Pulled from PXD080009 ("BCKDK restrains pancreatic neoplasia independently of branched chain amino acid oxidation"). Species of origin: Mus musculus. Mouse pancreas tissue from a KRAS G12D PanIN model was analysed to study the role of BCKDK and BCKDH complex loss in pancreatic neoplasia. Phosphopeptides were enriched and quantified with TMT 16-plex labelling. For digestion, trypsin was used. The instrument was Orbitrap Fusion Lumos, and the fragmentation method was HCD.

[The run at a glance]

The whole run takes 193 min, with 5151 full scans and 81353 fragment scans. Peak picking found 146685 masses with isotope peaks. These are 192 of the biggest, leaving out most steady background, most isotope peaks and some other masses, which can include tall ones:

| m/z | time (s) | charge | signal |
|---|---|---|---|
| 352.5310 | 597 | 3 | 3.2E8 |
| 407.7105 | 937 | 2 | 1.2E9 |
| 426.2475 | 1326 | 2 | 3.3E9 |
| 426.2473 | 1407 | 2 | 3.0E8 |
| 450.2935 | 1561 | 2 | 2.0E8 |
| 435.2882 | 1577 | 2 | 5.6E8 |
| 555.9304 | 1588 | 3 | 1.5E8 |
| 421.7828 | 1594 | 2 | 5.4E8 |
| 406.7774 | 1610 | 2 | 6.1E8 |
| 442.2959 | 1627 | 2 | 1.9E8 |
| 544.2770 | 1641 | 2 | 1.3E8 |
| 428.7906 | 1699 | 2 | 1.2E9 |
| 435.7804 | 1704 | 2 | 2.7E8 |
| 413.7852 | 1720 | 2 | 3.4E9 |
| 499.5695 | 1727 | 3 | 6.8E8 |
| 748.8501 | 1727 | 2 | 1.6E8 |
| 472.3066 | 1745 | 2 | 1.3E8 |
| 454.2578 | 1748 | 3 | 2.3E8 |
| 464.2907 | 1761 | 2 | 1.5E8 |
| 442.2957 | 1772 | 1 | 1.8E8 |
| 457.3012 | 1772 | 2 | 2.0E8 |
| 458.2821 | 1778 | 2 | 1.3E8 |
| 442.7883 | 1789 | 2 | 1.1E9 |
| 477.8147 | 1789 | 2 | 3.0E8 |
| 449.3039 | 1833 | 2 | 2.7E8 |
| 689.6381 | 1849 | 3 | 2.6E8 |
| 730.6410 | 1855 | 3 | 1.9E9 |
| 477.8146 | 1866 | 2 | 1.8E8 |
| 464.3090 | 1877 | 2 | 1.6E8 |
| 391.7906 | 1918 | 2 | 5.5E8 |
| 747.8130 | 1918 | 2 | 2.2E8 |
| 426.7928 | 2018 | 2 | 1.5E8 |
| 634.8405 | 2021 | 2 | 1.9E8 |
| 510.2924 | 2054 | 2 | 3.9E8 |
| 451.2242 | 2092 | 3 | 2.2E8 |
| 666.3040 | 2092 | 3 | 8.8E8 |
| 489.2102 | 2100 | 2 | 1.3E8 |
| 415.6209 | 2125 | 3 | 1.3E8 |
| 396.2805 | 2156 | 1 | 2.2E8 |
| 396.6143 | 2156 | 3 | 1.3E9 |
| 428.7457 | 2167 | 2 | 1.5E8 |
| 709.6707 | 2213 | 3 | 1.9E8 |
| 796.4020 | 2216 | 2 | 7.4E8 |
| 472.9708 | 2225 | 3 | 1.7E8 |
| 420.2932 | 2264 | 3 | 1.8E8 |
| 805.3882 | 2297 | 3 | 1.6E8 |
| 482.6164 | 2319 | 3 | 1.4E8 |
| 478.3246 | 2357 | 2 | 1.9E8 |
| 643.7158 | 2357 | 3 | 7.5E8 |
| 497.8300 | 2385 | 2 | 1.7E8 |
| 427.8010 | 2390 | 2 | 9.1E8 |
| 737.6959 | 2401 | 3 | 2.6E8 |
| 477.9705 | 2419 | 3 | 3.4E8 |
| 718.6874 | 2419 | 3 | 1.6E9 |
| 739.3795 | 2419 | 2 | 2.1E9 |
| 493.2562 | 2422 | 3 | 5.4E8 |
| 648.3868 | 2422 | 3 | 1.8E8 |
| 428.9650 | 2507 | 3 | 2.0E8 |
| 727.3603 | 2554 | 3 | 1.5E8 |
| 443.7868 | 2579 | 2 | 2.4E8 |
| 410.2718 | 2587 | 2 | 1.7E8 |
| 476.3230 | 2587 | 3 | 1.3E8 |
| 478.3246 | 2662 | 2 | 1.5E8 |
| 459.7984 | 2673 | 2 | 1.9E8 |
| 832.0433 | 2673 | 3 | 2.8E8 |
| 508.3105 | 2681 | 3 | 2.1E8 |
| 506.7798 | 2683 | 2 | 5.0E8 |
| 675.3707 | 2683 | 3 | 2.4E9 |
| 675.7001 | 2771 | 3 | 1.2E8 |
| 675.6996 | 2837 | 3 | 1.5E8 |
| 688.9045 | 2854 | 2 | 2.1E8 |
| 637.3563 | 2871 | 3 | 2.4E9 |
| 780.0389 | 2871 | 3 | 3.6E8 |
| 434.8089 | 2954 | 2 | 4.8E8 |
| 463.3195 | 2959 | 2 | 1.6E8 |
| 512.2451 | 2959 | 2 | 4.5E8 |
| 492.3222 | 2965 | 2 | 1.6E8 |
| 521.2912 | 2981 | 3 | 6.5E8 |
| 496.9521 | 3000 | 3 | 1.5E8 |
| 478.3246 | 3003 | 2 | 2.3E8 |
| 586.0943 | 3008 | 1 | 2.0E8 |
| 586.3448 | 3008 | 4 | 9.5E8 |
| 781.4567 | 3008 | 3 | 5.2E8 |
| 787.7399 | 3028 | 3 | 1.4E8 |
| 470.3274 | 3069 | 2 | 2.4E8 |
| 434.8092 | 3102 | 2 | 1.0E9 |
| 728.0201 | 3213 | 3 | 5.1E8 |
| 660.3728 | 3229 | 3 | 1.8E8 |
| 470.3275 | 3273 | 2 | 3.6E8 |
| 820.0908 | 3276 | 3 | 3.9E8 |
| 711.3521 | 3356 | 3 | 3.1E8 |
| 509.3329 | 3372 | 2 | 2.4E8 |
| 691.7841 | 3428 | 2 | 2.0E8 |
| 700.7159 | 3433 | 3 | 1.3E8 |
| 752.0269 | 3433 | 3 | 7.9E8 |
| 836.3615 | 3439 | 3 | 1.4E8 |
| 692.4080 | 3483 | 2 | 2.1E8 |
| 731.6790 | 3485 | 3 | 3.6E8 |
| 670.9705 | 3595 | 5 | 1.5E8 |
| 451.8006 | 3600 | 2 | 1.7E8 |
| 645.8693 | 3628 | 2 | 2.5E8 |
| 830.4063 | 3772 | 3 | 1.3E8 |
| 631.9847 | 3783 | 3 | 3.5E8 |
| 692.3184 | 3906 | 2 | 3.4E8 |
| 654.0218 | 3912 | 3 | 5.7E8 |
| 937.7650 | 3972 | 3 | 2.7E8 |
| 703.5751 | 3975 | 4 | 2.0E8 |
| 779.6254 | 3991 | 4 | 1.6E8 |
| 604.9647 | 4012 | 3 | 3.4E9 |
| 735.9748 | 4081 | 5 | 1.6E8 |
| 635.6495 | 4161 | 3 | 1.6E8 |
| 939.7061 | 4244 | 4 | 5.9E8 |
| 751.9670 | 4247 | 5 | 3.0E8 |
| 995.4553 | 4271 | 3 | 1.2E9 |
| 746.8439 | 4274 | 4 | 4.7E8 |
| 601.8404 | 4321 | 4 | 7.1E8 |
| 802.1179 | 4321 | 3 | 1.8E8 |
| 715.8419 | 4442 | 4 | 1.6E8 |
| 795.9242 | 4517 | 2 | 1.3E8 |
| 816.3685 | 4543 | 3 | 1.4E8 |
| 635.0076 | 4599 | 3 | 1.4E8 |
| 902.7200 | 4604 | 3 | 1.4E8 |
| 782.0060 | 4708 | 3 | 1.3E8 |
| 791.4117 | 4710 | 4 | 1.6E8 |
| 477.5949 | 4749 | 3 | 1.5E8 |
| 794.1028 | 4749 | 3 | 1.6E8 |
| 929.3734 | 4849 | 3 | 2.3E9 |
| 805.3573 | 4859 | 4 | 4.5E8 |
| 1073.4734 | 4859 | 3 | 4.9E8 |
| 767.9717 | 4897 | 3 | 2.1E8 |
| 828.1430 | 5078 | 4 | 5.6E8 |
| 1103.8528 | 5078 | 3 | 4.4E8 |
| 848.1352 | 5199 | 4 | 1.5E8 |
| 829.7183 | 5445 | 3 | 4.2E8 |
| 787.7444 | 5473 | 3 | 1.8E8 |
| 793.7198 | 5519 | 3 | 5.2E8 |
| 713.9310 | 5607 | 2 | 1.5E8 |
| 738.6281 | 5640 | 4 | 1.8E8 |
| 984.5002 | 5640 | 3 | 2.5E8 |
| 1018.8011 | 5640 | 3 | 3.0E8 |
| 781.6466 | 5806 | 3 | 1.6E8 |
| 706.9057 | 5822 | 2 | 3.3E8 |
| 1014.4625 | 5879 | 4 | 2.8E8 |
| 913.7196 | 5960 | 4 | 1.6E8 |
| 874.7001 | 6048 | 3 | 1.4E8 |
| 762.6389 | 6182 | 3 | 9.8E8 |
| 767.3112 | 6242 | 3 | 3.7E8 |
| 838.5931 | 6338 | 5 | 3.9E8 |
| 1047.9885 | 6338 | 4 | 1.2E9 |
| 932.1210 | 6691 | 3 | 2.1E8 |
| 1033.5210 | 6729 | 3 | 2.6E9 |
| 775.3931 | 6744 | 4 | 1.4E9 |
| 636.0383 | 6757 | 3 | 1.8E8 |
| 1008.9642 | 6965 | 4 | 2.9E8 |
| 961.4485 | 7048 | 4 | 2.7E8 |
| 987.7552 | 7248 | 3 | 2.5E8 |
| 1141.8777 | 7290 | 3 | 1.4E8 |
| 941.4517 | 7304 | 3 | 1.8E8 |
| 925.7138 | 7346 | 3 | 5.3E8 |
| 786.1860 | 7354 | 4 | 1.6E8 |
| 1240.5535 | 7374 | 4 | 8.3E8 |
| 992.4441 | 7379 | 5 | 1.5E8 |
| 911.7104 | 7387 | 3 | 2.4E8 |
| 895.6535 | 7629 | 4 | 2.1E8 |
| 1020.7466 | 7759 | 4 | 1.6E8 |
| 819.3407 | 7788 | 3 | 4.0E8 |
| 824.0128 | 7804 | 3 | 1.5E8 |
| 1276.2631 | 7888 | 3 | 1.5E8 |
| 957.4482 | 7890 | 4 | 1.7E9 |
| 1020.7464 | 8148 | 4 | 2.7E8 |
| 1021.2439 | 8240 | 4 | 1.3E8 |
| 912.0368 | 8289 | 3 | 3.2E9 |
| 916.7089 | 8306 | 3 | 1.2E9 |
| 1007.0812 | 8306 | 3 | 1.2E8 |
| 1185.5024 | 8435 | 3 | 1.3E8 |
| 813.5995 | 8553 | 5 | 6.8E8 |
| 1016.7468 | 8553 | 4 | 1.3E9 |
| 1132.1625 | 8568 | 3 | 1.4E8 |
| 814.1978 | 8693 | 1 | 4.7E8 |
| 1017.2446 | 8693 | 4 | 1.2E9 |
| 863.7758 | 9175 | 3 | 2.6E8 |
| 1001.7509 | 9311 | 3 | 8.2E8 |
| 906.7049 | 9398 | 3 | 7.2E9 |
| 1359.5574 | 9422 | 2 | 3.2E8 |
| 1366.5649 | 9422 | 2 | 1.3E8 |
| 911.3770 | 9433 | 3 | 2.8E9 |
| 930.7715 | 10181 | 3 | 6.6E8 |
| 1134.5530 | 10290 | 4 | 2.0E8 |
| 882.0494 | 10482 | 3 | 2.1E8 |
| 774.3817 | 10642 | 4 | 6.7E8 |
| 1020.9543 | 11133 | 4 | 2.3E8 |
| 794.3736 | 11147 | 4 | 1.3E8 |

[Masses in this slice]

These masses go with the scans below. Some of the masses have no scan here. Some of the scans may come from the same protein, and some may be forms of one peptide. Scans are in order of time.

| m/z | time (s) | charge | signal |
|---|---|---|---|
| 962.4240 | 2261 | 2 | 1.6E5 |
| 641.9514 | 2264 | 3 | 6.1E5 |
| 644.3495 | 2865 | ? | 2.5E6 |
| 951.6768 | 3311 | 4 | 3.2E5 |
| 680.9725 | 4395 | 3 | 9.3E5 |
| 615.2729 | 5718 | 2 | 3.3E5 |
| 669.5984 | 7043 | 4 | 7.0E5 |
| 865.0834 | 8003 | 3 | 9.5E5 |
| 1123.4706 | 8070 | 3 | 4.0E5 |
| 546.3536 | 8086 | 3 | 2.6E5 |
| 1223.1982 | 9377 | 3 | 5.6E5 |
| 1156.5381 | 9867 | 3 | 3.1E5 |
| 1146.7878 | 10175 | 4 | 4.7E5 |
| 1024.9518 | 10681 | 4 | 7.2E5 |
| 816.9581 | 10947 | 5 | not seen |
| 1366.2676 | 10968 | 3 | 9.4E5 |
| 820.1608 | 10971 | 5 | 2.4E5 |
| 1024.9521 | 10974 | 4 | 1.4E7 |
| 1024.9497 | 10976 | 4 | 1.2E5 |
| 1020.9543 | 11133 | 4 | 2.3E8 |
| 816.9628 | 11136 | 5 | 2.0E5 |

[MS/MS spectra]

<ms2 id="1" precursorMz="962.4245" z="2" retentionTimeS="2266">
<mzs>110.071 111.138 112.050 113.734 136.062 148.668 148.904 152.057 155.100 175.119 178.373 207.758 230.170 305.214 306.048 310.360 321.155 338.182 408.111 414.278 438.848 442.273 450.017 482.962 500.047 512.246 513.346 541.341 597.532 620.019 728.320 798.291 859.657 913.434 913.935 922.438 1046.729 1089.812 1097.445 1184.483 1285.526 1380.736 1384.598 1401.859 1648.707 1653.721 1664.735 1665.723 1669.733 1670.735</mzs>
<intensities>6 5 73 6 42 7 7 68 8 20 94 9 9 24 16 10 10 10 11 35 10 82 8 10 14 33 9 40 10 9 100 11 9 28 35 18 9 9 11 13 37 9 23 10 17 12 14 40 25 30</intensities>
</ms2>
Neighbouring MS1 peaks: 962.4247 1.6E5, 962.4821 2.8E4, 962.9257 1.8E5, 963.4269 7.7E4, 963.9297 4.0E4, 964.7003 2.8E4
Best hit: (+304.21)-HVTSNAS(+79.97)DSESSYR
Reliability: 90%
Alternatives: (+304.21)-HVTS(+79.97)NASDSESSYR (10%)
From: Isoform 2 of Disks large homolog 1 (Dlg1, Q811D0-2) (or a close relative)
Peak annotations, assuming the first:
  110.071 H immonium
  175.119 y1
  305.214 cleaved tag
  321.155 y2-NH3
  338.182 y2
  414.278 a1
  442.273 b1
  512.246 y4
  513.346 a2
  541.341 b2
  728.320 y6
  913.434 precursor-H3PO4²⁺
  913.935 precursor-H3PO4²⁺ M+1
  1097.445 y10-H3PO4
  1184.483 y11-H3PO4
  1285.526 y12-H3PO4
  1384.598 y13-H3PO4

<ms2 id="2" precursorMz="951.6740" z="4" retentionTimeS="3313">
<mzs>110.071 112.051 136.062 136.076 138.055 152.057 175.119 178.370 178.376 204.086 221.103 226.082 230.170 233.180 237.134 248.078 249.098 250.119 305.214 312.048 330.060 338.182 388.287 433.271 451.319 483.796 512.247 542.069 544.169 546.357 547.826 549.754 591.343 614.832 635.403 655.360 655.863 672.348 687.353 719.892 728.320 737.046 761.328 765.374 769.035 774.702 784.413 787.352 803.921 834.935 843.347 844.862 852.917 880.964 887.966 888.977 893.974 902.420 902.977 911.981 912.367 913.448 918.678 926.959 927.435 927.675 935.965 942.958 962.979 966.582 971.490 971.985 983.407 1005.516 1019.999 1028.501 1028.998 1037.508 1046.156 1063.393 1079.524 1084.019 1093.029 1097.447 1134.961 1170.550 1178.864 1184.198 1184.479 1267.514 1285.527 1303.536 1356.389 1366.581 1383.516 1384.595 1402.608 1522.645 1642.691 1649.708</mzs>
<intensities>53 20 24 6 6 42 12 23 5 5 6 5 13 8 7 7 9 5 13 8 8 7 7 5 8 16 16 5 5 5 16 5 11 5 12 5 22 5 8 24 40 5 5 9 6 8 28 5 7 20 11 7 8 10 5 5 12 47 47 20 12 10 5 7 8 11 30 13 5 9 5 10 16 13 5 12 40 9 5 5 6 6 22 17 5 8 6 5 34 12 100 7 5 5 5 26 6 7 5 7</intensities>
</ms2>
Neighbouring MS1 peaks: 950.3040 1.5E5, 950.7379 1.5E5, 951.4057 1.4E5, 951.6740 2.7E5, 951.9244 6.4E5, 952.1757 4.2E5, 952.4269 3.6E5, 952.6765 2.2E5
Against scan 1, this peptide measures about 1879.83 Da heavier. Shared peaks include that scan's y1, y2, y4 and y6.
Best hit: (+304.21)-NK(+304.21)DQSEQETSDADQHVTSNAS(+79.97)DSESSYR
Reliability: 99%
Alternatives: none in contention
From: Isoform 2 of Disks large homolog 1 (Dlg1, Q811D0-2) (or a close relative)
Peak annotations:
  110.071 H immonium
  136.076 Y immonium
  175.119 y1
  237.134 int HV
  305.214 cleaved tag
  338.182 y2
  483.796 b3²⁺
  512.247 y4
  547.826 b4²⁺
  591.343 b5²⁺
  655.863 b6²⁺
  719.892 b7²⁺
  728.320 y6
  761.328 y14-H3PO4²⁺
  774.702 b15³⁺
  784.413 b8²⁺
  834.935 b9²⁺
  843.347 y7
  912.367 y8-H3PO4
  926.959 b11-H2O²⁺
  935.965 b11²⁺
  962.979 b12-NH3²⁺
  966.582 b3
  971.490 b12²⁺
  971.985 b12²⁺ M+1
  983.407 y9-H3PO4
  1019.999 b13-H2O²⁺
  1028.998 b13²⁺
  1084.019 b14-H2O²⁺
  1093.029 b14²⁺
  1097.447 y10-H3PO4
  1184.479 y11-H3PO4
  1285.527 y12-H3PO4
  1383.516 y12
  1384.595 y13-H3PO4
  1649.708 y15-H3PO4

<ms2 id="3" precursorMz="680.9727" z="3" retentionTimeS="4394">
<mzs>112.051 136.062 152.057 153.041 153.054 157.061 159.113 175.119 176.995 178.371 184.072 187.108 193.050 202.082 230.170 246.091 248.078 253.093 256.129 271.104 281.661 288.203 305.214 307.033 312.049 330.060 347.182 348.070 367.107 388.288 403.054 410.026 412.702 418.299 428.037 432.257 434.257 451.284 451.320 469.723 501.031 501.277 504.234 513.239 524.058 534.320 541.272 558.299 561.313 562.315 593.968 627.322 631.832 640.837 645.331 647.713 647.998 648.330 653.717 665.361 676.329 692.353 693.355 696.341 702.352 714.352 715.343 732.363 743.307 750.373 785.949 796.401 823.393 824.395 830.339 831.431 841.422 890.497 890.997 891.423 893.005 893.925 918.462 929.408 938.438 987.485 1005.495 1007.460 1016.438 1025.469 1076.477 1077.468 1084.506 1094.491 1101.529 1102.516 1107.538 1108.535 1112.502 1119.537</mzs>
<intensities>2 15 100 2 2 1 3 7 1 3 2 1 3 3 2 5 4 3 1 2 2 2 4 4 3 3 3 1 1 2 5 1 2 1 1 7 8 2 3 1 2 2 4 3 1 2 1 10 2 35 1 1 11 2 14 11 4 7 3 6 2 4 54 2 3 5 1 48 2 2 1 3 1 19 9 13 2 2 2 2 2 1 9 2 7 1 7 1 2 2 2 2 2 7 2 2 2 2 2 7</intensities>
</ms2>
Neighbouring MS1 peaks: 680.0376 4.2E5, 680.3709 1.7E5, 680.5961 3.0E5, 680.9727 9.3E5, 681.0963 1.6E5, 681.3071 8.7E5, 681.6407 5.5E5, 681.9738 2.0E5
Best hit: (+304.21)-EQMMNSSVSSGS(+79.97)GSLR
Reliability: 95%
Alternatives: none in contention
From: Isoform 2 of Disks large homolog 1 (Dlg1, Q811D0-2) (or a close relative)
Peak annotations:
  159.113 int SV-CO
  175.119 y1
  184.072 int NS-H2O
  187.108 int SV
  202.082 int NS
  246.091 int MN
  288.203 y2
  305.214 cleaved tag
  432.257 y4
  434.257 b1
  501.277 y5-H3PO4
  534.320 a2
  558.299 y6-H3PO4
  562.315 b2
  645.331 y7-H3PO4
  665.361 a3
  676.329 b3-NH3
  693.355 b3
  732.363 y8-H3PO4
  743.307 y7
  796.401 a4
  824.395 b4
  830.339 y8
  831.431 y9-H3PO4
  918.462 y10-H3PO4
  929.408 y9
  938.438 b5
  1005.495 y11-H3PO4
  1007.460 b6-H2O
  1016.438 y10
  1025.469 b6
  1084.506 a7
  1094.491 b7-H2O
  1112.502 b7
  1119.537 y12-H3PO4

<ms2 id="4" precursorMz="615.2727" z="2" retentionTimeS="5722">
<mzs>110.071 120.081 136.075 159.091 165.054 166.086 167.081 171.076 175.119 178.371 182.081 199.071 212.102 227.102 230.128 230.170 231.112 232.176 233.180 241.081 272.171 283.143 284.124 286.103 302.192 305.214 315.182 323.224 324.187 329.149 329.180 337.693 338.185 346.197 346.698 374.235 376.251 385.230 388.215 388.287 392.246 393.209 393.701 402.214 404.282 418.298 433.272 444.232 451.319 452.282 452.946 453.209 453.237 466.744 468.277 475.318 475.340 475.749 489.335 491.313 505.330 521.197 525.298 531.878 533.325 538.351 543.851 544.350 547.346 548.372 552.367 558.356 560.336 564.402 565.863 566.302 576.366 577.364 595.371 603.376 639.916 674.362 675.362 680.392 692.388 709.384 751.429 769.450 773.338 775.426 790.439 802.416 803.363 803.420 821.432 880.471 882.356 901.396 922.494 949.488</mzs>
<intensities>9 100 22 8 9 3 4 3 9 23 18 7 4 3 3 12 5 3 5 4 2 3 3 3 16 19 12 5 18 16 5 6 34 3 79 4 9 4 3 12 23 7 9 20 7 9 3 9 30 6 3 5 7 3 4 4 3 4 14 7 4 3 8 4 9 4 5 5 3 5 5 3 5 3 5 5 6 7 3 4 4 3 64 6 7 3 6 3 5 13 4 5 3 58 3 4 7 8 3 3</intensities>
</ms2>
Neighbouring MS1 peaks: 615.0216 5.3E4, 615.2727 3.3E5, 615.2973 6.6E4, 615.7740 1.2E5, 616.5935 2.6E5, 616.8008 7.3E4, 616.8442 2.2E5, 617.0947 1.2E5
Best hit: (+304.21)-SVS(+79.97)DQFY
Reliability: 99%
Alternatives: none in contention
From: Eukaryotic translation initiation factor 5 (Eif5, P59325)
Peak annotations:
  120.081 F immonium
  136.075 Y immonium
  182.081 y1
  305.214 cleaved tag
  329.149 y2
  392.246 b1
  491.313 b2
  560.336 b3-H3PO4
  675.362 b4-H3PO4
  773.338 b4
  803.420 b5-H3PO4
  901.396 b5

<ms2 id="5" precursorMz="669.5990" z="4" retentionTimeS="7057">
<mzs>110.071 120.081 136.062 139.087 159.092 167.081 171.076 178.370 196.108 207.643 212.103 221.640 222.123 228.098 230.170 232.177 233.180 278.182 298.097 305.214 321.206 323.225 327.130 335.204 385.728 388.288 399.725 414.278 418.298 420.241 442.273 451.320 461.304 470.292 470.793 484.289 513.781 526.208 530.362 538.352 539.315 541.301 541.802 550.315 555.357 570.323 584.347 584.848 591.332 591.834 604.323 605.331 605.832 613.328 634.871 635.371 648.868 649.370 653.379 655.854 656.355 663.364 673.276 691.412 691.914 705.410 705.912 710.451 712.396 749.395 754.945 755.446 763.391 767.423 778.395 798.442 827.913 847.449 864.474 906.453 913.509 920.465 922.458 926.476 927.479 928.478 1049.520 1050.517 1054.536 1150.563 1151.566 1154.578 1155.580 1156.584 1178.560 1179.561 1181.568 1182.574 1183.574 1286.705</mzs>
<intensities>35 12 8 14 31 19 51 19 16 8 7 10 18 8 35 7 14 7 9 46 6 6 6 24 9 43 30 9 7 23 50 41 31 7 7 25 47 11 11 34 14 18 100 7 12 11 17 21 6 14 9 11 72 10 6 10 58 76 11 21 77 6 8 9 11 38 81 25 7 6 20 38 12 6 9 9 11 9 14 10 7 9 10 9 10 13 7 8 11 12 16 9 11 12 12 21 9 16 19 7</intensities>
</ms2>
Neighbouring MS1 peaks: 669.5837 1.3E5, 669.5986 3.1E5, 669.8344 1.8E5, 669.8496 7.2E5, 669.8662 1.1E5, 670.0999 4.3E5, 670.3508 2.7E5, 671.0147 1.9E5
Best hit: (+304.21)-HLNEIDLFHC(+57.02)IDPNDSK(+304.21)
Reliability: 99%
Alternatives: none in contention
From: Prostaglandin E synthase 3 (Ptges3, Q9R0Q7)
Peak annotations:
  110.071 H immonium
  120.081 F immonium
  221.640 b1²⁺
  278.182 b2²⁺
  305.214 cleaved tag
  327.130 int DPN
  335.204 b3²⁺
  399.725 b4²⁺
  414.278 a1
  442.273 b1
  451.320 y1
  513.781 b6²⁺
  526.208 int HC(+57.02)ID
  538.352 y2
  555.357 b2
  570.323 b7²⁺
  635.371 y3-H2O
  653.379 y3
  767.423 y4
  798.442 b4
  847.449 y5-NH3
  864.474 y5
  906.453 b12²⁺
  1286.705 b8

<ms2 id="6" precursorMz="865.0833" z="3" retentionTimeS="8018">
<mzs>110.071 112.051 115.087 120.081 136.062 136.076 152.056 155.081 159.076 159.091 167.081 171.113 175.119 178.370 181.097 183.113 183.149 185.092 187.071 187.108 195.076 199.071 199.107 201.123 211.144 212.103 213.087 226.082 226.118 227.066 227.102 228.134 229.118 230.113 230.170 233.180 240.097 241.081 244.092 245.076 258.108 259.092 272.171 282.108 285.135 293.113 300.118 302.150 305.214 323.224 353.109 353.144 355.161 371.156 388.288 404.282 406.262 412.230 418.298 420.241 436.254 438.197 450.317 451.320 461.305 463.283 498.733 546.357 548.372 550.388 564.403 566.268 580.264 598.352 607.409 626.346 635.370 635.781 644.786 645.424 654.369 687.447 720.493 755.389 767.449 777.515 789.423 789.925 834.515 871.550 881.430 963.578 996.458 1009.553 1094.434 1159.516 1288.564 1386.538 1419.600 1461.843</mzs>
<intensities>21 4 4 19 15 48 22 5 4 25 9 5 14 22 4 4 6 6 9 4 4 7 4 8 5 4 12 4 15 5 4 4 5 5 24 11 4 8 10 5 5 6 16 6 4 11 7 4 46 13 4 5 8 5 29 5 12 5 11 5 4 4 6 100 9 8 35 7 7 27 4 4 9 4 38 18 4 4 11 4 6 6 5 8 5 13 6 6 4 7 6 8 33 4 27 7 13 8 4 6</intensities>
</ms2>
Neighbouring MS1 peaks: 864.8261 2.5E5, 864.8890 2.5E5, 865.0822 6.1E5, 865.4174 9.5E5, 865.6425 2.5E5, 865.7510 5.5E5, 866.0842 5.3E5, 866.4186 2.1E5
Best hit: (+304.21)-TGYES(+79.97)GDYEMLGEGLGVK(+304.21)
Reliability: 99%
Alternatives: none in contention
From: Dynactin subunit 2 (Dctn2, Q99KJ8)
Peak annotations:
  136.076 Y immonium
  226.082 int GEG-H2O
  228.134 int GLG
  244.092 int GEG
  302.150 int MLG
  305.214 cleaved tag
  406.262 b1
  451.320 y1
  463.283 b2
  550.388 y2
  598.352 a3
  607.409 y3
  626.346 b3
  720.493 y4
  755.389 b4
  777.515 y5
  881.430 b6-H3PO4
  963.578 y7
  996.458 b7-H3PO4
  1094.434 b7
  1159.516 b8-H3PO4
  1288.564 b9-H3PO4
  1386.538 b9
  1419.600 b10-H3PO4

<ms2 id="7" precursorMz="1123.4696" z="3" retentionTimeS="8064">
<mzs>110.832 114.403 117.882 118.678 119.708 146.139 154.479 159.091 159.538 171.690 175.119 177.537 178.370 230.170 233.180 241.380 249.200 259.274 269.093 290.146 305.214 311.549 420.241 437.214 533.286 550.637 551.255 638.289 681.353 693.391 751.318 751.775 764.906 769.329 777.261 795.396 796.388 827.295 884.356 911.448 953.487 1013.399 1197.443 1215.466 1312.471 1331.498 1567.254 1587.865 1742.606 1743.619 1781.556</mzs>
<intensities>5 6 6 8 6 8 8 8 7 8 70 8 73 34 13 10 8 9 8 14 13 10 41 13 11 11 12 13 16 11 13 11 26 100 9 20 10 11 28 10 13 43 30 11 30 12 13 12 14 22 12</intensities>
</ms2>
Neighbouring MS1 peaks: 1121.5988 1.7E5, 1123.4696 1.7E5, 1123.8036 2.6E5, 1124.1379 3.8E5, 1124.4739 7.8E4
Best hit: (+304.21)-DFNNWK(+304.21)DWEDDS(+79.97)DEDMSNFDR
Reliability: 99%
Alternatives: none in contention
From: Prostaglandin E synthase 3 (Ptges3, Q9R0Q7)
Peak annotations:
  159.091 W immonium
  175.119 y1
  290.146 y2
  305.214 cleaved tag
  420.241 b1
  437.214 y3
  551.255 y4
  638.289 y5
  681.353 b3
  751.318 y6-H2O
  764.906 b7²⁺
  769.329 y6
  795.396 b4
  884.356 y7
  1013.399 y8
  1197.443 y10-H3PO4
  1312.471 y11-H3PO4

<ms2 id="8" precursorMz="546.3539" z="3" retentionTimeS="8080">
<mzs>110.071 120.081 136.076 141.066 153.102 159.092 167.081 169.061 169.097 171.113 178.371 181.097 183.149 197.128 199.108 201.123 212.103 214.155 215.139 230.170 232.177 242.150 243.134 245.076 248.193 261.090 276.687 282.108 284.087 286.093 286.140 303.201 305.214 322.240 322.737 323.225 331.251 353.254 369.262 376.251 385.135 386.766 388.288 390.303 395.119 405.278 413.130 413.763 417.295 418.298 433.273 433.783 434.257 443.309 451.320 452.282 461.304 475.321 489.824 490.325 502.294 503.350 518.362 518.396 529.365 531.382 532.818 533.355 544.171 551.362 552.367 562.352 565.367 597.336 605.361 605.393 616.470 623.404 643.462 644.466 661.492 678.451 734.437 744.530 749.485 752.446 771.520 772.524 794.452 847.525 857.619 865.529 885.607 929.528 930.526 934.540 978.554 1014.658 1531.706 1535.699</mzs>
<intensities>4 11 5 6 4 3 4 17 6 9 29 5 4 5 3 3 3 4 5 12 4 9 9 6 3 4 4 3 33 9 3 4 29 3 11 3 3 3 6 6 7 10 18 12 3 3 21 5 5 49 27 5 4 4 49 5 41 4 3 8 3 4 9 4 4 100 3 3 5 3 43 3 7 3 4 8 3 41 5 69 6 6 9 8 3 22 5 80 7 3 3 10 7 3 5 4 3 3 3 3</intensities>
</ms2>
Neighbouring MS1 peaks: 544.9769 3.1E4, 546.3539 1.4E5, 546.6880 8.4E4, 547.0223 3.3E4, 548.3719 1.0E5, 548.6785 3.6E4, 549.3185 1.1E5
Best hit: (+304.21)-LLLQLEATK(+304.21)
Reliability: 99%
Alternatives: none in contention
From: Dynactin subunit 2 (Dctn2, Q99KJ8)
Peak annotations:
  214.155 int LQ-CO
  215.139 int LE-CO
  242.150 int LQ
  243.134 int LE
  276.687 y2²⁺
  303.201 y3-H2O²⁺
  305.214 cleaved tag
  390.303 a1
  418.298 b1
  433.273 y5²⁺
  451.320 y1
  531.382 b2
  552.367 y2
  605.393 y3-H2O
  616.470 a3
  623.404 y3
  644.466 b3
  734.437 y4-H2O
  744.530 a4
  752.446 y4
  772.524 b4
  847.525 y5-H2O
  857.619 a5
  865.529 y5
  885.607 b5
  1014.658 b6

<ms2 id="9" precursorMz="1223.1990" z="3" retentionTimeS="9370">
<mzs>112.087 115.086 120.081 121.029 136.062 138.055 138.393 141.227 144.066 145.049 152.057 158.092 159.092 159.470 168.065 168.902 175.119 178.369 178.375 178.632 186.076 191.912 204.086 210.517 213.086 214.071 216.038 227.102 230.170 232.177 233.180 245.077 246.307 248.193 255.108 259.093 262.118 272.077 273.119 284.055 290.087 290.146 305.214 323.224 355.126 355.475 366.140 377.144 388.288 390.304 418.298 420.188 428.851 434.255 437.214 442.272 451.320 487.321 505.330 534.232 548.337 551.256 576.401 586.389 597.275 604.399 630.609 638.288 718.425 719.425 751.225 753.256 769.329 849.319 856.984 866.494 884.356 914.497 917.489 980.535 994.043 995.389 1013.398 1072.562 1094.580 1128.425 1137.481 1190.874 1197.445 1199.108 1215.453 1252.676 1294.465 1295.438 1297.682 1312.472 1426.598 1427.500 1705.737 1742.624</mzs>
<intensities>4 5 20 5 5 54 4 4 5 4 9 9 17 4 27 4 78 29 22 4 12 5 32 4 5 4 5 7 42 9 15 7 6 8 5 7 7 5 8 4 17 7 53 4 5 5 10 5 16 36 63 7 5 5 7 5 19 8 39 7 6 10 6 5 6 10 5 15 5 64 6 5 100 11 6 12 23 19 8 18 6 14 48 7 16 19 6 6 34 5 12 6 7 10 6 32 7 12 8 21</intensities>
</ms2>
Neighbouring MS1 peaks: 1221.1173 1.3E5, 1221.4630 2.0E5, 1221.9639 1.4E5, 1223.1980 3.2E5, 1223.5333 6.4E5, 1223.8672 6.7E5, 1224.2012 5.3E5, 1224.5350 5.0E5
Against scan 7, the neutral mass is about 299.19 Da heavier. The peaks in common include scan 7's y1, y2, y3, y4, y5, y6, y7 and y8. Shifted by that mass, divided by the ion's charge: scan 7's b1 to 719.425 (b4 here), b3 to 980.535 (b6 here), b4 to 1094.580 (b7 here), b7²⁺ to 914.497 (b10²⁺ here).
Best hit: (+304.21)-LSVDFNNWK(+304.21)DWEDDS(+79.97)DEDMSNFDR
Reliability: 99%
Alternatives: none in contention
From: Prostaglandin E synthase 3 (Ptges3, Q9R0Q7)
Peak annotations:
  112.087 R-NH3 immonium
  120.081 F immonium
  158.092 y1-NH3
  159.092 W immonium
  175.119 y1
  245.077 int ED
  262.118 int FN
  273.119 y2-NH3
  290.146 y2
  305.214 cleaved tag
  377.144 int DFN
  390.304 a1
  418.298 b1
  420.188 y3-NH3
  437.214 y3
  487.321 b2-H2O
  505.330 b2
  534.232 y4-NH3
  548.337 int K(+304.21)D
  551.256 y4
  576.401 a3
  586.389 b3-H2O
  604.399 b3
  638.288 y5
  719.425 b4
  769.329 y6
  856.984 b9²⁺
  866.494 b5
  884.356 y7
  914.497 b10²⁺
  980.535 b6
  995.389 y8-H2O
  1013.398 y8
  1094.580 b7
  1128.425 y9
  1197.445 y10-H3PO4
  1312.472 y11-H3PO4
  1427.500 y12-H3PO4
  1742.624 y14-H3PO4

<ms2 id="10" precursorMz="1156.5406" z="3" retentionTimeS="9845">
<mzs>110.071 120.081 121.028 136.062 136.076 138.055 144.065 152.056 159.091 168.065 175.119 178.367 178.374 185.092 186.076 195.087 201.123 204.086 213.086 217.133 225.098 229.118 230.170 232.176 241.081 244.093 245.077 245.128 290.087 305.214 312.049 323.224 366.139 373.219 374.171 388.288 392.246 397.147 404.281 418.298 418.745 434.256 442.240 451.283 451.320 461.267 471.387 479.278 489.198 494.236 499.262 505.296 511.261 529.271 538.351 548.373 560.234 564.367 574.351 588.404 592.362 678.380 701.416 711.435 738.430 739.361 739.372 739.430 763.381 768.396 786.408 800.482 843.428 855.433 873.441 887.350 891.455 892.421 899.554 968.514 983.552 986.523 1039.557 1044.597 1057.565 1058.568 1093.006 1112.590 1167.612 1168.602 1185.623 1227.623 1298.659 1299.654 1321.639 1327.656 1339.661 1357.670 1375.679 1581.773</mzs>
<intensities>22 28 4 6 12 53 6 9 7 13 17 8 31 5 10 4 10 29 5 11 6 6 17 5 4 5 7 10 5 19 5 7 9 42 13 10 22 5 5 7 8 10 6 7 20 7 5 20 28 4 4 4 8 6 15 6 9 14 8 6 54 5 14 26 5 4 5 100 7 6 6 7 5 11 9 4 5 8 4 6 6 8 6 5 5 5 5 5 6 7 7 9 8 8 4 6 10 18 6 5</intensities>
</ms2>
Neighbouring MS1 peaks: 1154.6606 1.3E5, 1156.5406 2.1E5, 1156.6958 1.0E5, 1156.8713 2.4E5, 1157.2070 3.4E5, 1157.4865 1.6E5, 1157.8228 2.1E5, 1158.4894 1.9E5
Best hit: (+304.21)-SSLFPFEDAFLDDSHGDQALSSGLSS(+79.97)PTR
Reliability: 95%
Alternatives: none in contention
From: Cytoplasmic polyadenylation element-binding protein 3 (Cpeb3, Q7TN99)
Peak annotations:
  110.071 H immonium
  120.081 F immonium
  175.119 y1
  305.214 cleaved tag
  373.219 y3
  374.171 int PFE
  392.246 b1
  397.147 int DSHG
  442.240 y4-H3PO4
  451.283 a2
  461.267 b2-H2O
  479.278 b2
  489.198 int PFED
  529.271 y5-H3PO4
  560.234 int PFEDA
  564.367 a3
  574.351 b3-H2O
  592.362 b3
  711.435 a4
  739.430 b4
  786.408 y8-H3PO4
  873.441 y9-H3PO4
  983.552 b6
  986.523 y10-H3PO4
  1057.565 y11-H3PO4
  1058.568 y11-H3PO4 M+1
  1093.006 b17²⁺
  1112.590 b7
  1185.623 y12-H3PO4
  1227.623 b8
  1298.659 b9
  1299.654 b9 M+1
  1357.670 y14-H3PO4
  1581.773 y16-H3PO4

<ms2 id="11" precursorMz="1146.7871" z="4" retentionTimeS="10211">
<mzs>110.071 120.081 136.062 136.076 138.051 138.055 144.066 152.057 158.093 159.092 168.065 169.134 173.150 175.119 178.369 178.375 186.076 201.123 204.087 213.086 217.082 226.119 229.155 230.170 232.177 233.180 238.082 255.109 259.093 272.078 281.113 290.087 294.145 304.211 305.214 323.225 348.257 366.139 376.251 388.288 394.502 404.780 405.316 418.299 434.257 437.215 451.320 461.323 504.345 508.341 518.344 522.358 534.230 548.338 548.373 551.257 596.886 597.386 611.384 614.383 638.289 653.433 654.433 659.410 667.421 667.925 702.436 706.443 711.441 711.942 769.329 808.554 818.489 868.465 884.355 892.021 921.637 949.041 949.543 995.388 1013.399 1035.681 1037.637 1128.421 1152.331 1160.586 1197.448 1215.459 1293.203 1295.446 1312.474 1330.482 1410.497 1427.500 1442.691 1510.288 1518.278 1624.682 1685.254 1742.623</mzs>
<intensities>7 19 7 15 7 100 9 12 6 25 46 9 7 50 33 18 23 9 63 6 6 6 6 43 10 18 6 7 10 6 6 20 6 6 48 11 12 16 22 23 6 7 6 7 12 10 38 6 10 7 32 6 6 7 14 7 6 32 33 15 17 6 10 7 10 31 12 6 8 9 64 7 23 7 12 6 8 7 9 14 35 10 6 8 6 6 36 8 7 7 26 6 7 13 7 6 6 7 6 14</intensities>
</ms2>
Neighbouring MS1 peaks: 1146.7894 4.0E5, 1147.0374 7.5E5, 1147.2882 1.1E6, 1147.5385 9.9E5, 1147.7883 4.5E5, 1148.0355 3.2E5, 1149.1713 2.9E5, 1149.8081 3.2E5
Relative to scan 9, the neutral mass is about 916.54 Da heavier. Shared peaks include that scan's y1, y3, y4, y5, y6, y7, y8 and y9.
Best hit: (+304.21)-AK(+304.21)LNWLSVDFNNWK(+304.21)DWEDDS(+79.97)DEDMSNFDR
Reliability: 99%
Alternatives: none in contention
From: Prostaglandin E synthase 3 (Ptges3, Q9R0Q7)
Peak annotations:
  120.081 F immonium
  158.093 y1-NH3
  159.092 W immonium
  175.119 y1
  305.214 cleaved tag
  348.257 a1
  376.251 b1
  404.780 b2²⁺
  437.215 y3
  461.323 b3²⁺
  518.344 b4²⁺
  534.230 y4-NH3
  551.257 y4
  611.384 b5²⁺
  638.289 y5
  659.410 b6-NH3²⁺
  667.925 b6²⁺
  702.436 b7-H2O²⁺
  711.441 b7²⁺
  711.942 b7²⁺ M+1
  769.329 y6
  808.554 b2
  818.489 b9²⁺
  884.355 y7
  892.021 b10²⁺
  921.637 b3
  949.041 b11²⁺
  949.543 b11²⁺ M+1
  995.388 y8-H2O
  1013.399 y8
  1035.681 b4
  1128.421 y9
  1197.448 y10-H3PO4
  1312.474 y11-H3PO4
  1427.500 y12-H3PO4
  1742.623 y14-H3PO4

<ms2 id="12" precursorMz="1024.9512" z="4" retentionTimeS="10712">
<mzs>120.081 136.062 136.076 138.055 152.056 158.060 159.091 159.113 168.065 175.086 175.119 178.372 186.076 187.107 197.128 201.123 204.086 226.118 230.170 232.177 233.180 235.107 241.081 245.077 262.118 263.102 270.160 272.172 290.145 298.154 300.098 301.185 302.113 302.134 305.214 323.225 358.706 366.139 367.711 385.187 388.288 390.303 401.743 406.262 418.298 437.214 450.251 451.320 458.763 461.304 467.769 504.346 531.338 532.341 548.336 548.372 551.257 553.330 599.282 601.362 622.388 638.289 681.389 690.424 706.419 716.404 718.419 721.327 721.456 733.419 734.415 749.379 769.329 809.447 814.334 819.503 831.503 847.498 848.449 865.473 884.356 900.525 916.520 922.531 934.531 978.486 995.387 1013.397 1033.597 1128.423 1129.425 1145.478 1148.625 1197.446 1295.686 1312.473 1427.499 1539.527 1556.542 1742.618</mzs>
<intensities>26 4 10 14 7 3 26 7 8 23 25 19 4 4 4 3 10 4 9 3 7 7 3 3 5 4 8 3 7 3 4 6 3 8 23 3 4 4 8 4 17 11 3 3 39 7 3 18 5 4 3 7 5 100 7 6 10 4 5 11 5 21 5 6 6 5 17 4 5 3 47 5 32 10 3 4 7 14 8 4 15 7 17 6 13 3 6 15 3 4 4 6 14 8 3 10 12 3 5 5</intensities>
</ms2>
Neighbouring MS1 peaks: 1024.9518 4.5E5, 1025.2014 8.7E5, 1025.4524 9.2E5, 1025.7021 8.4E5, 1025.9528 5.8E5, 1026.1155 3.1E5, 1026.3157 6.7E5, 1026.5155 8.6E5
Against scan 9, the neutral mass is about 429.20 Da heavier. The peaks in common include that scan's y2, y3, y4, y5, y6, y7, y8 and y9.
Best hit: (+304.21)-LNW(+15.99)LS(+79.97)VDFNNWK(+304.21)DWEDDSDEDMSNFDR
Reliability: 99%
Alternatives: none in contention
From: Prostaglandin E synthase 3 (Ptges3, Q9R0Q7)
Peak annotations:
  120.081 F immonium
  159.091 W immonium
  175.119 y1
  235.107 int DF-CO
  245.077 int ED
  262.118 int FN
  263.102 int DF
  290.145 y2
  302.113 int DW
  305.214 cleaved tag
  390.303 a1
  418.298 b1
  437.214 y3
  504.346 a2
  532.341 b2
  548.336 int K(+304.21)D
  551.257 y4
  638.289 y5
  706.419 a3
  716.404 b3-H2O
  734.415 b3
  769.329 y6
  819.503 a4
  847.498 b4
  884.356 y7
  916.520 b5-H3PO4
  995.387 y8-H2O
  1013.397 y8
  1128.423 y9
  1129.425 y9 M+1
  1145.478 y16-H2O²⁺
  1197.446 y10-H2O
  1312.473 y11-H2O
  1427.499 y12-H2O
  1556.542 y13-H2O
  1742.618 y14-H2O

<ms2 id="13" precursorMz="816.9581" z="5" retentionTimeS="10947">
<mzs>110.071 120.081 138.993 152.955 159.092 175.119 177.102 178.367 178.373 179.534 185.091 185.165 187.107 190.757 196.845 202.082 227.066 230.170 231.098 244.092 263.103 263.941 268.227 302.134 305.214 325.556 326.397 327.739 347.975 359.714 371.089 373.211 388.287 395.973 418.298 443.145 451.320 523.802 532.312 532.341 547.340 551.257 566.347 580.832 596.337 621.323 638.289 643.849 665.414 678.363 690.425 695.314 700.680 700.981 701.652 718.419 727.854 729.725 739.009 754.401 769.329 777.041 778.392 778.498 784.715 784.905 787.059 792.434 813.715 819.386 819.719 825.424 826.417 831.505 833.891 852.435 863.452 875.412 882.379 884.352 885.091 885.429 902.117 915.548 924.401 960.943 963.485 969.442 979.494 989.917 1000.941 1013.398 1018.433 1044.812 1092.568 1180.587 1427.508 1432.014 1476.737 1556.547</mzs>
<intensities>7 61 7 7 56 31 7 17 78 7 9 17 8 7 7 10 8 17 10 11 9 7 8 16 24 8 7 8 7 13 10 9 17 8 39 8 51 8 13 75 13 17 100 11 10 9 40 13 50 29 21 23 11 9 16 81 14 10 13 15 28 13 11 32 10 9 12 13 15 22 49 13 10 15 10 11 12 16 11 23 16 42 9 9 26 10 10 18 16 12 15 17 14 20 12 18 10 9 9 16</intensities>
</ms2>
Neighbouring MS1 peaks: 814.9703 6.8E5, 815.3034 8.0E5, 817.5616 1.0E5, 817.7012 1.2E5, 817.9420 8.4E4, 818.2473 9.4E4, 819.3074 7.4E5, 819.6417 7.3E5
Compared with scan 12, the neutral mass is about 16.02 Da lighter. Recurring here: that scan's b1, b2, y1, y4, y5, y6, y7 and y8.
Best hit: (+304.21)-LNWLSVDFNNWK(+304.21)DWEDDS(+79.97)DEDMSNFDR
Reliability: 60%
Alternatives: (+304.21)-LNWLS(+79.97)VDFNNWK(+304.21)DWEDDSDEDMSNFDR (30%)
From: Prostaglandin E synthase 3 (Ptges3, Q9R0Q7)
Peak annotations, assuming the first:
  120.081 F immonium
  159.092 W immonium
  175.119 y1
  302.134 int SVD
  305.214 cleaved tag
  418.298 b1
  532.341 b2
  551.257 y4
  638.289 y5
  690.425 a3
  718.419 b3
  769.329 y6
  831.505 b4
  863.452 int K(+304.21)DWE
  884.352 y7
  1013.398 y8
  1427.508 y12-H3PO4
  1556.547 y13-H3PO4

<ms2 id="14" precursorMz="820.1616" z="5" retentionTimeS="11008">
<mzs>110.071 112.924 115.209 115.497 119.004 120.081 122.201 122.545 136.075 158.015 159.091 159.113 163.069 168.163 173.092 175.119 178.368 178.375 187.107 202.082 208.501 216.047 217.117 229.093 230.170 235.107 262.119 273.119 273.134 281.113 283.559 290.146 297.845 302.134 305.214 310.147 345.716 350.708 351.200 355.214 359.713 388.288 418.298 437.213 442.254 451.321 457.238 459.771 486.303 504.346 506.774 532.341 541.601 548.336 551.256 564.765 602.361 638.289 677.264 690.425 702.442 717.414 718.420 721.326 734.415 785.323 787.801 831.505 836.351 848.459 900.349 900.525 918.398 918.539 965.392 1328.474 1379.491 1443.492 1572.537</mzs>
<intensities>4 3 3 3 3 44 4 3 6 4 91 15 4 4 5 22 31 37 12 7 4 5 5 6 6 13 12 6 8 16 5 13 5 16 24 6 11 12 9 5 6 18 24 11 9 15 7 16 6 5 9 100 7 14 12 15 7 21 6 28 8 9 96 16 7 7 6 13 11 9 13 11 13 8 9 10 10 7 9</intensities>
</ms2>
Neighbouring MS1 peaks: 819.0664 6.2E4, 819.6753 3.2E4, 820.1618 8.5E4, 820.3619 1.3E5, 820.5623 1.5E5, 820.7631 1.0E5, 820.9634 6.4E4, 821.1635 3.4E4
Same neutral mass as scan 12, in a different charge state, but 5 min later. A modification may sit on another residue here, which would move the fragments between the two sites. Shared peaks include scan 12's b1, b2, y1, y2, y3, y4 and y5.
Best hit: (+304.21)-LNWLSVDFNNWK(+304.21)DWEDDS(+79.97)DEDM(+15.99)SNFDR
Reliability: 99%
Alternatives: none in contention
From: Prostaglandin E synthase 3 (Ptges3, Q9R0Q7)
Peak annotations:
  120.081 F immonium
  159.091 W immonium
  159.113 int SV-CO
  175.119 y1
  187.107 int SV
  202.082 int SN
  229.093 int NN
  262.119 int FN
  273.119 y2-NH3
  290.146 y2
  302.134 int SVD
  305.214 cleaved tag
  418.298 b1
  437.213 y3
  504.346 a2
  532.341 b2
  548.336 int K(+304.21)D
  551.256 y4
  638.289 y5
  690.425 a3
  718.420 b3
  721.326 y6-CH4SO
  734.415 int WK(+304.21)D
  785.323 y6
  831.505 b4
  836.351 y7-CH4SO
  848.459 int NWK(+304.21)D
  900.349 y7
  900.525 b5-H2O
  918.539 b5
  965.392 y8-CH4SO
  1328.474 y11-H3PO4
  1443.492 y12-H3PO4
  1572.537 y13-H3PO4

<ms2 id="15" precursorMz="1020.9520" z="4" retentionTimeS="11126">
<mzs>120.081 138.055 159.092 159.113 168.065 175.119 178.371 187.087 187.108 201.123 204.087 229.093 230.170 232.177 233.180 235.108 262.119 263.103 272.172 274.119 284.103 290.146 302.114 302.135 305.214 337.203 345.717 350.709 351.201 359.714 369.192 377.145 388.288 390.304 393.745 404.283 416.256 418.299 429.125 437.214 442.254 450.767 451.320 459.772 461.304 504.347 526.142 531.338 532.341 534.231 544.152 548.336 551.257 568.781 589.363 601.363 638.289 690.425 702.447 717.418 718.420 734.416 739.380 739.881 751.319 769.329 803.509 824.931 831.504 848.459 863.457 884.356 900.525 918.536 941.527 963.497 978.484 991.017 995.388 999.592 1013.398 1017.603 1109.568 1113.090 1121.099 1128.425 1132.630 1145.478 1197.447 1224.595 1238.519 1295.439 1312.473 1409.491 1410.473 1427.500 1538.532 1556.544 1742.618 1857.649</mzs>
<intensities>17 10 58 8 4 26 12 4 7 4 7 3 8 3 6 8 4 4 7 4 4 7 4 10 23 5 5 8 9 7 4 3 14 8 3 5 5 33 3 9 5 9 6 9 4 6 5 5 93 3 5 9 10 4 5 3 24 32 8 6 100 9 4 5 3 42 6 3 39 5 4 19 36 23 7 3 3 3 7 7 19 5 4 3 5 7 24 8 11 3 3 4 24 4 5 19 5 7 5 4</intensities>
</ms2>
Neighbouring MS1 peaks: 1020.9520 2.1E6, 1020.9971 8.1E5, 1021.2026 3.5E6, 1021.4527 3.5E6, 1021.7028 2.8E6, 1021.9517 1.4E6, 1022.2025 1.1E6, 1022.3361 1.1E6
Compared with scan 14, the neutral mass is about 15.99 Da lighter. Shared peaks include scan 14's b3, b4, b5, y1, y2, y3, y4 and y5. Moved by the same mass: that scan's y6 to 769.329, y7 to 884.356.
Best hit: (+304.21)-LNWLSVDFNNWK(+304.21)DWEDDS(+79.97)DEDMSNFDR
Reliability: 99%
Alternatives: none in contention
From: Prostaglandin E synthase 3 (Ptges3, Q9R0Q7)
Peak annotations:
  120.081 F immonium
  159.092 W immonium
  159.113 int SV-CO
  175.119 y1
  187.108 int SV
  201.123 int LS
  229.093 int NN
  235.108 int DF-CO
  262.119 int FN
  263.103 int DF
  274.119 int DW-CO
  290.146 y2
  302.114 int DW
  302.135 int SVD
  305.214 cleaved tag
  377.145 int DFN
  390.304 a1
  418.299 b1
  437.214 y3
  504.347 a2
  532.341 b2
  534.231 y4-NH3
  548.336 int K(+304.21)D
  551.257 y4
  638.289 y5
  690.425 a3
  718.420 b3
  734.416 int WK(+304.21)D
  751.319 y6-H2O
  769.329 y6
  803.509 a4
  831.504 b4
  848.459 int NWK(+304.21)D
  863.457 int K(+304.21)DWE
  884.356 y7
  900.525 b5-H2O
  918.536 b5
  995.388 y8-H2O
  999.592 b6-H2O
  1013.398 y8
  1017.603 b6
  1121.099 b13²⁺
  1128.425 y9
  1132.630 b7
  1145.478 y16-H3PO4²⁺
  1197.447 y10-H3PO4
  1238.519 y17-H3PO4²⁺
  1312.473 y11-H3PO4
  1427.500 y12-H3PO4
  1556.544 y13-H3PO4
  1742.618 y14-H3PO4
  1857.649 y15-H3PO4

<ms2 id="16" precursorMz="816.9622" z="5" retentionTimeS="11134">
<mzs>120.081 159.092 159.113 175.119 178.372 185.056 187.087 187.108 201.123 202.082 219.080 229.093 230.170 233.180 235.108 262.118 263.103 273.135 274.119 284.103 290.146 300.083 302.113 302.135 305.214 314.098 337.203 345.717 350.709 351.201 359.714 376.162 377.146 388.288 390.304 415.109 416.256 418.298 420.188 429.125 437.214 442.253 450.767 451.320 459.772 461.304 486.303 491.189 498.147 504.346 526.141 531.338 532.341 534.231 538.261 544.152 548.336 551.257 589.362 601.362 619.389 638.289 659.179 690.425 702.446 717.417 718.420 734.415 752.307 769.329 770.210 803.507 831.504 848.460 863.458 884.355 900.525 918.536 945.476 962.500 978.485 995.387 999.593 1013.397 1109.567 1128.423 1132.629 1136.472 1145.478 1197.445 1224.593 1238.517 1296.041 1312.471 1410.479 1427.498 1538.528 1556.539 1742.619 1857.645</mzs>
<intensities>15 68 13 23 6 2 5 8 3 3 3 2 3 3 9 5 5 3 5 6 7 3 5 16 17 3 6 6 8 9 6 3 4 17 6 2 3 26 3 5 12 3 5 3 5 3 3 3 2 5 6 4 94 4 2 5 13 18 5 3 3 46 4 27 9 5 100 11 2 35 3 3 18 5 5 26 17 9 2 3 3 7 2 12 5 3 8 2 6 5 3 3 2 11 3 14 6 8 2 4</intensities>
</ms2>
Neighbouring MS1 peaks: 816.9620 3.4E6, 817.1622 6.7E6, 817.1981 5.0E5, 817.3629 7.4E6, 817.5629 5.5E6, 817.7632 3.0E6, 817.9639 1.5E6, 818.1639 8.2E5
The same neutral mass as scan 15, at another charge and at about the same time. Recurring here: scan 15's y2, y3, y4, y5, y6, y7, y8 and y9.
Best hit: (+304.21)-LNWLSVDFNNWK(+304.21)DWEDDS(+79.97)DEDMSNFDR
Reliability: 99%
Alternatives: none in contention
From: Prostaglandin E synthase 3 (Ptges3, Q9R0Q7)
Peak annotations:
  120.081 F immonium
  159.092 W immonium
  159.113 int SV-CO
  175.119 y1
  187.108 int SV
  201.123 int LS
  202.082 int SN
  219.080 int MS
  229.093 int NN
  235.108 int DF-CO
  262.118 int FN
  263.103 int DF
  274.119 int DW-CO
  290.146 y2
  302.113 int DW
  302.135 int SVD
  305.214 cleaved tag
  376.162 y6-H2O²⁺
  377.146 int DFN
  390.304 a1
  418.298 b1
  420.188 y3-NH3
  437.214 y3
  491.189 int DFNN
  504.346 a2
  532.341 b2
  534.231 y4-NH3
  548.336 int K(+304.21)D
  551.257 y4
  619.389 int WK(+304.21)
  638.289 y5
  690.425 a3
  718.420 b3
  734.415 int WK(+304.21)D
  752.307 y6-NH3
  769.329 y6
  803.507 a4
  831.504 b4
  848.460 int NWK(+304.21)D
  863.458 int K(+304.21)DWE
  884.355 y7
  900.525 b5-H2O
  918.536 b5
  995.387 y8-H2O
  999.593 b6-H2O
  1013.397 y8
  1128.423 y9
  1132.629 b7
  1145.478 y16-H3PO4²⁺
  1197.445 y10-H3PO4
  1238.517 y17-H3PO4²⁺
  1312.471 y11-H3PO4
  1427.498 y12-H3PO4
  1556.539 y13-H3PO4
  1742.619 y14-H3PO4
  1857.645 y15-H3PO4

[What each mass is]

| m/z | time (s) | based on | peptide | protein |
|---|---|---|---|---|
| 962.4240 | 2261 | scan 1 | (+304.21)-HVTSNAS(+79.97)DSESSYR (site uncertain) | Dlg1 (or a close relative) |
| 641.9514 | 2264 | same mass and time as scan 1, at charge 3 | (+304.21)-HVTSNAS(+79.97)DSESSYR (site uncertain) | Dlg1 (or a close relative) |
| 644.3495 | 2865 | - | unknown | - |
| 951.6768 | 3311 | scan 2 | (+304.21)-NK(+304.21)DQSEQETSDADQHVTSNAS(+79.97)DSESSYR | Dlg1 (or a close relative) |
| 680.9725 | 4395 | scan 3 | (+304.21)-EQMMNSSVSSGS(+79.97)GSLR | Dlg1 (or a close relative) |
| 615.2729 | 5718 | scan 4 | (+304.21)-SVS(+79.97)DQFY | Eif5 |
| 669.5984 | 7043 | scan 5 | (+304.21)-HLNEIDLFHC(+57.02)IDPNDSK(+304.21) | Ptges3 |
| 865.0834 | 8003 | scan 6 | (+304.21)-TGYES(+79.97)GDYEMLGEGLGVK(+304.21) | Dctn2 |
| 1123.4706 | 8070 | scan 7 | (+304.21)-DFNNWK(+304.21)DWEDDS(+79.97)DEDMSNFDR | Ptges3 |
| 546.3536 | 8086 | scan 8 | (+304.21)-LLLQLEATK(+304.21) | Dctn2 |
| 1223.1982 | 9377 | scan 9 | (+304.21)-LSVDFNNWK(+304.21)DWEDDS(+79.97)DEDMSNFDR | Ptges3 |
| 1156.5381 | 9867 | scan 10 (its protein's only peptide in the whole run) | (+304.21)-SSLFPFEDAFLDDSHGDQALSSGLSS(+79.97)PTR | Cpeb3 (rests on one peptide) |
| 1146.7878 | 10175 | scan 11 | (+304.21)-AK(+304.21)LNWLSVDFNNWK(+304.21)DWEDDS(+79.97)DEDMSNFDR | Ptges3 |
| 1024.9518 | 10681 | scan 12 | (+304.21)-LNW(+15.99)LS(+79.97)VDFNNWK(+304.21)DWEDDSDEDMSNFDR | Ptges3 |
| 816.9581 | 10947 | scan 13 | (+304.21)-LNWLSVDFNNWK(+304.21)DWEDDS(+79.97)DEDMSNFDR (site uncertain) | Ptges3 |
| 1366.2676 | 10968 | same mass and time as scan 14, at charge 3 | (+304.21)-LNWLSVDFNNWK(+304.21)DWEDDS(+79.97)DEDM(+15.99)SNFDR | Ptges3 |
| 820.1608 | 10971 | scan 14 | (+304.21)-LNWLSVDFNNWK(+304.21)DWEDDS(+79.97)DEDM(+15.99)SNFDR | Ptges3 |
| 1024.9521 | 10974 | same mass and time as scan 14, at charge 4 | (+304.21)-LNWLSVDFNNWK(+304.21)DWEDDS(+79.97)DEDM(+15.99)SNFDR | Ptges3 |
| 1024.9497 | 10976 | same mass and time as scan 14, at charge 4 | (+304.21)-LNWLSVDFNNWK(+304.21)DWEDDS(+79.97)DEDM(+15.99)SNFDR | Ptges3 |
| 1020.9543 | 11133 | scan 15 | (+304.21)-LNWLSVDFNNWK(+304.21)DWEDDS(+79.97)DEDMSNFDR | Ptges3 |
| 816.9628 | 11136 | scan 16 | (+304.21)-LNWLSVDFNNWK(+304.21)DWEDDS(+79.97)DEDMSNFDR | Ptges3 |

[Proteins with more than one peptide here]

- Scans 1, 2 and 3: 3 peptides of Isoform 2 of Disks large homolog 1 (Dlg1, Q811D0-2). These scans cover residues 529-544 and 656-683 of its 893 residues. Each could also come from a close relative.
- Scans 5, 7, 9, 11, 12, 13, 14, 15 and 16: 5 peptides of Prostaglandin E synthase 3 (Ptges3, Q9R0Q7). These scans cover residues 49-65 and 94-122 of its 160 residues.
- Scans 6 and 8: 2 peptides of Dynactin subunit 2 (Dctn2, Q99KJ8). These scans cover residues 79-96 and 177-185 of its 402 residues.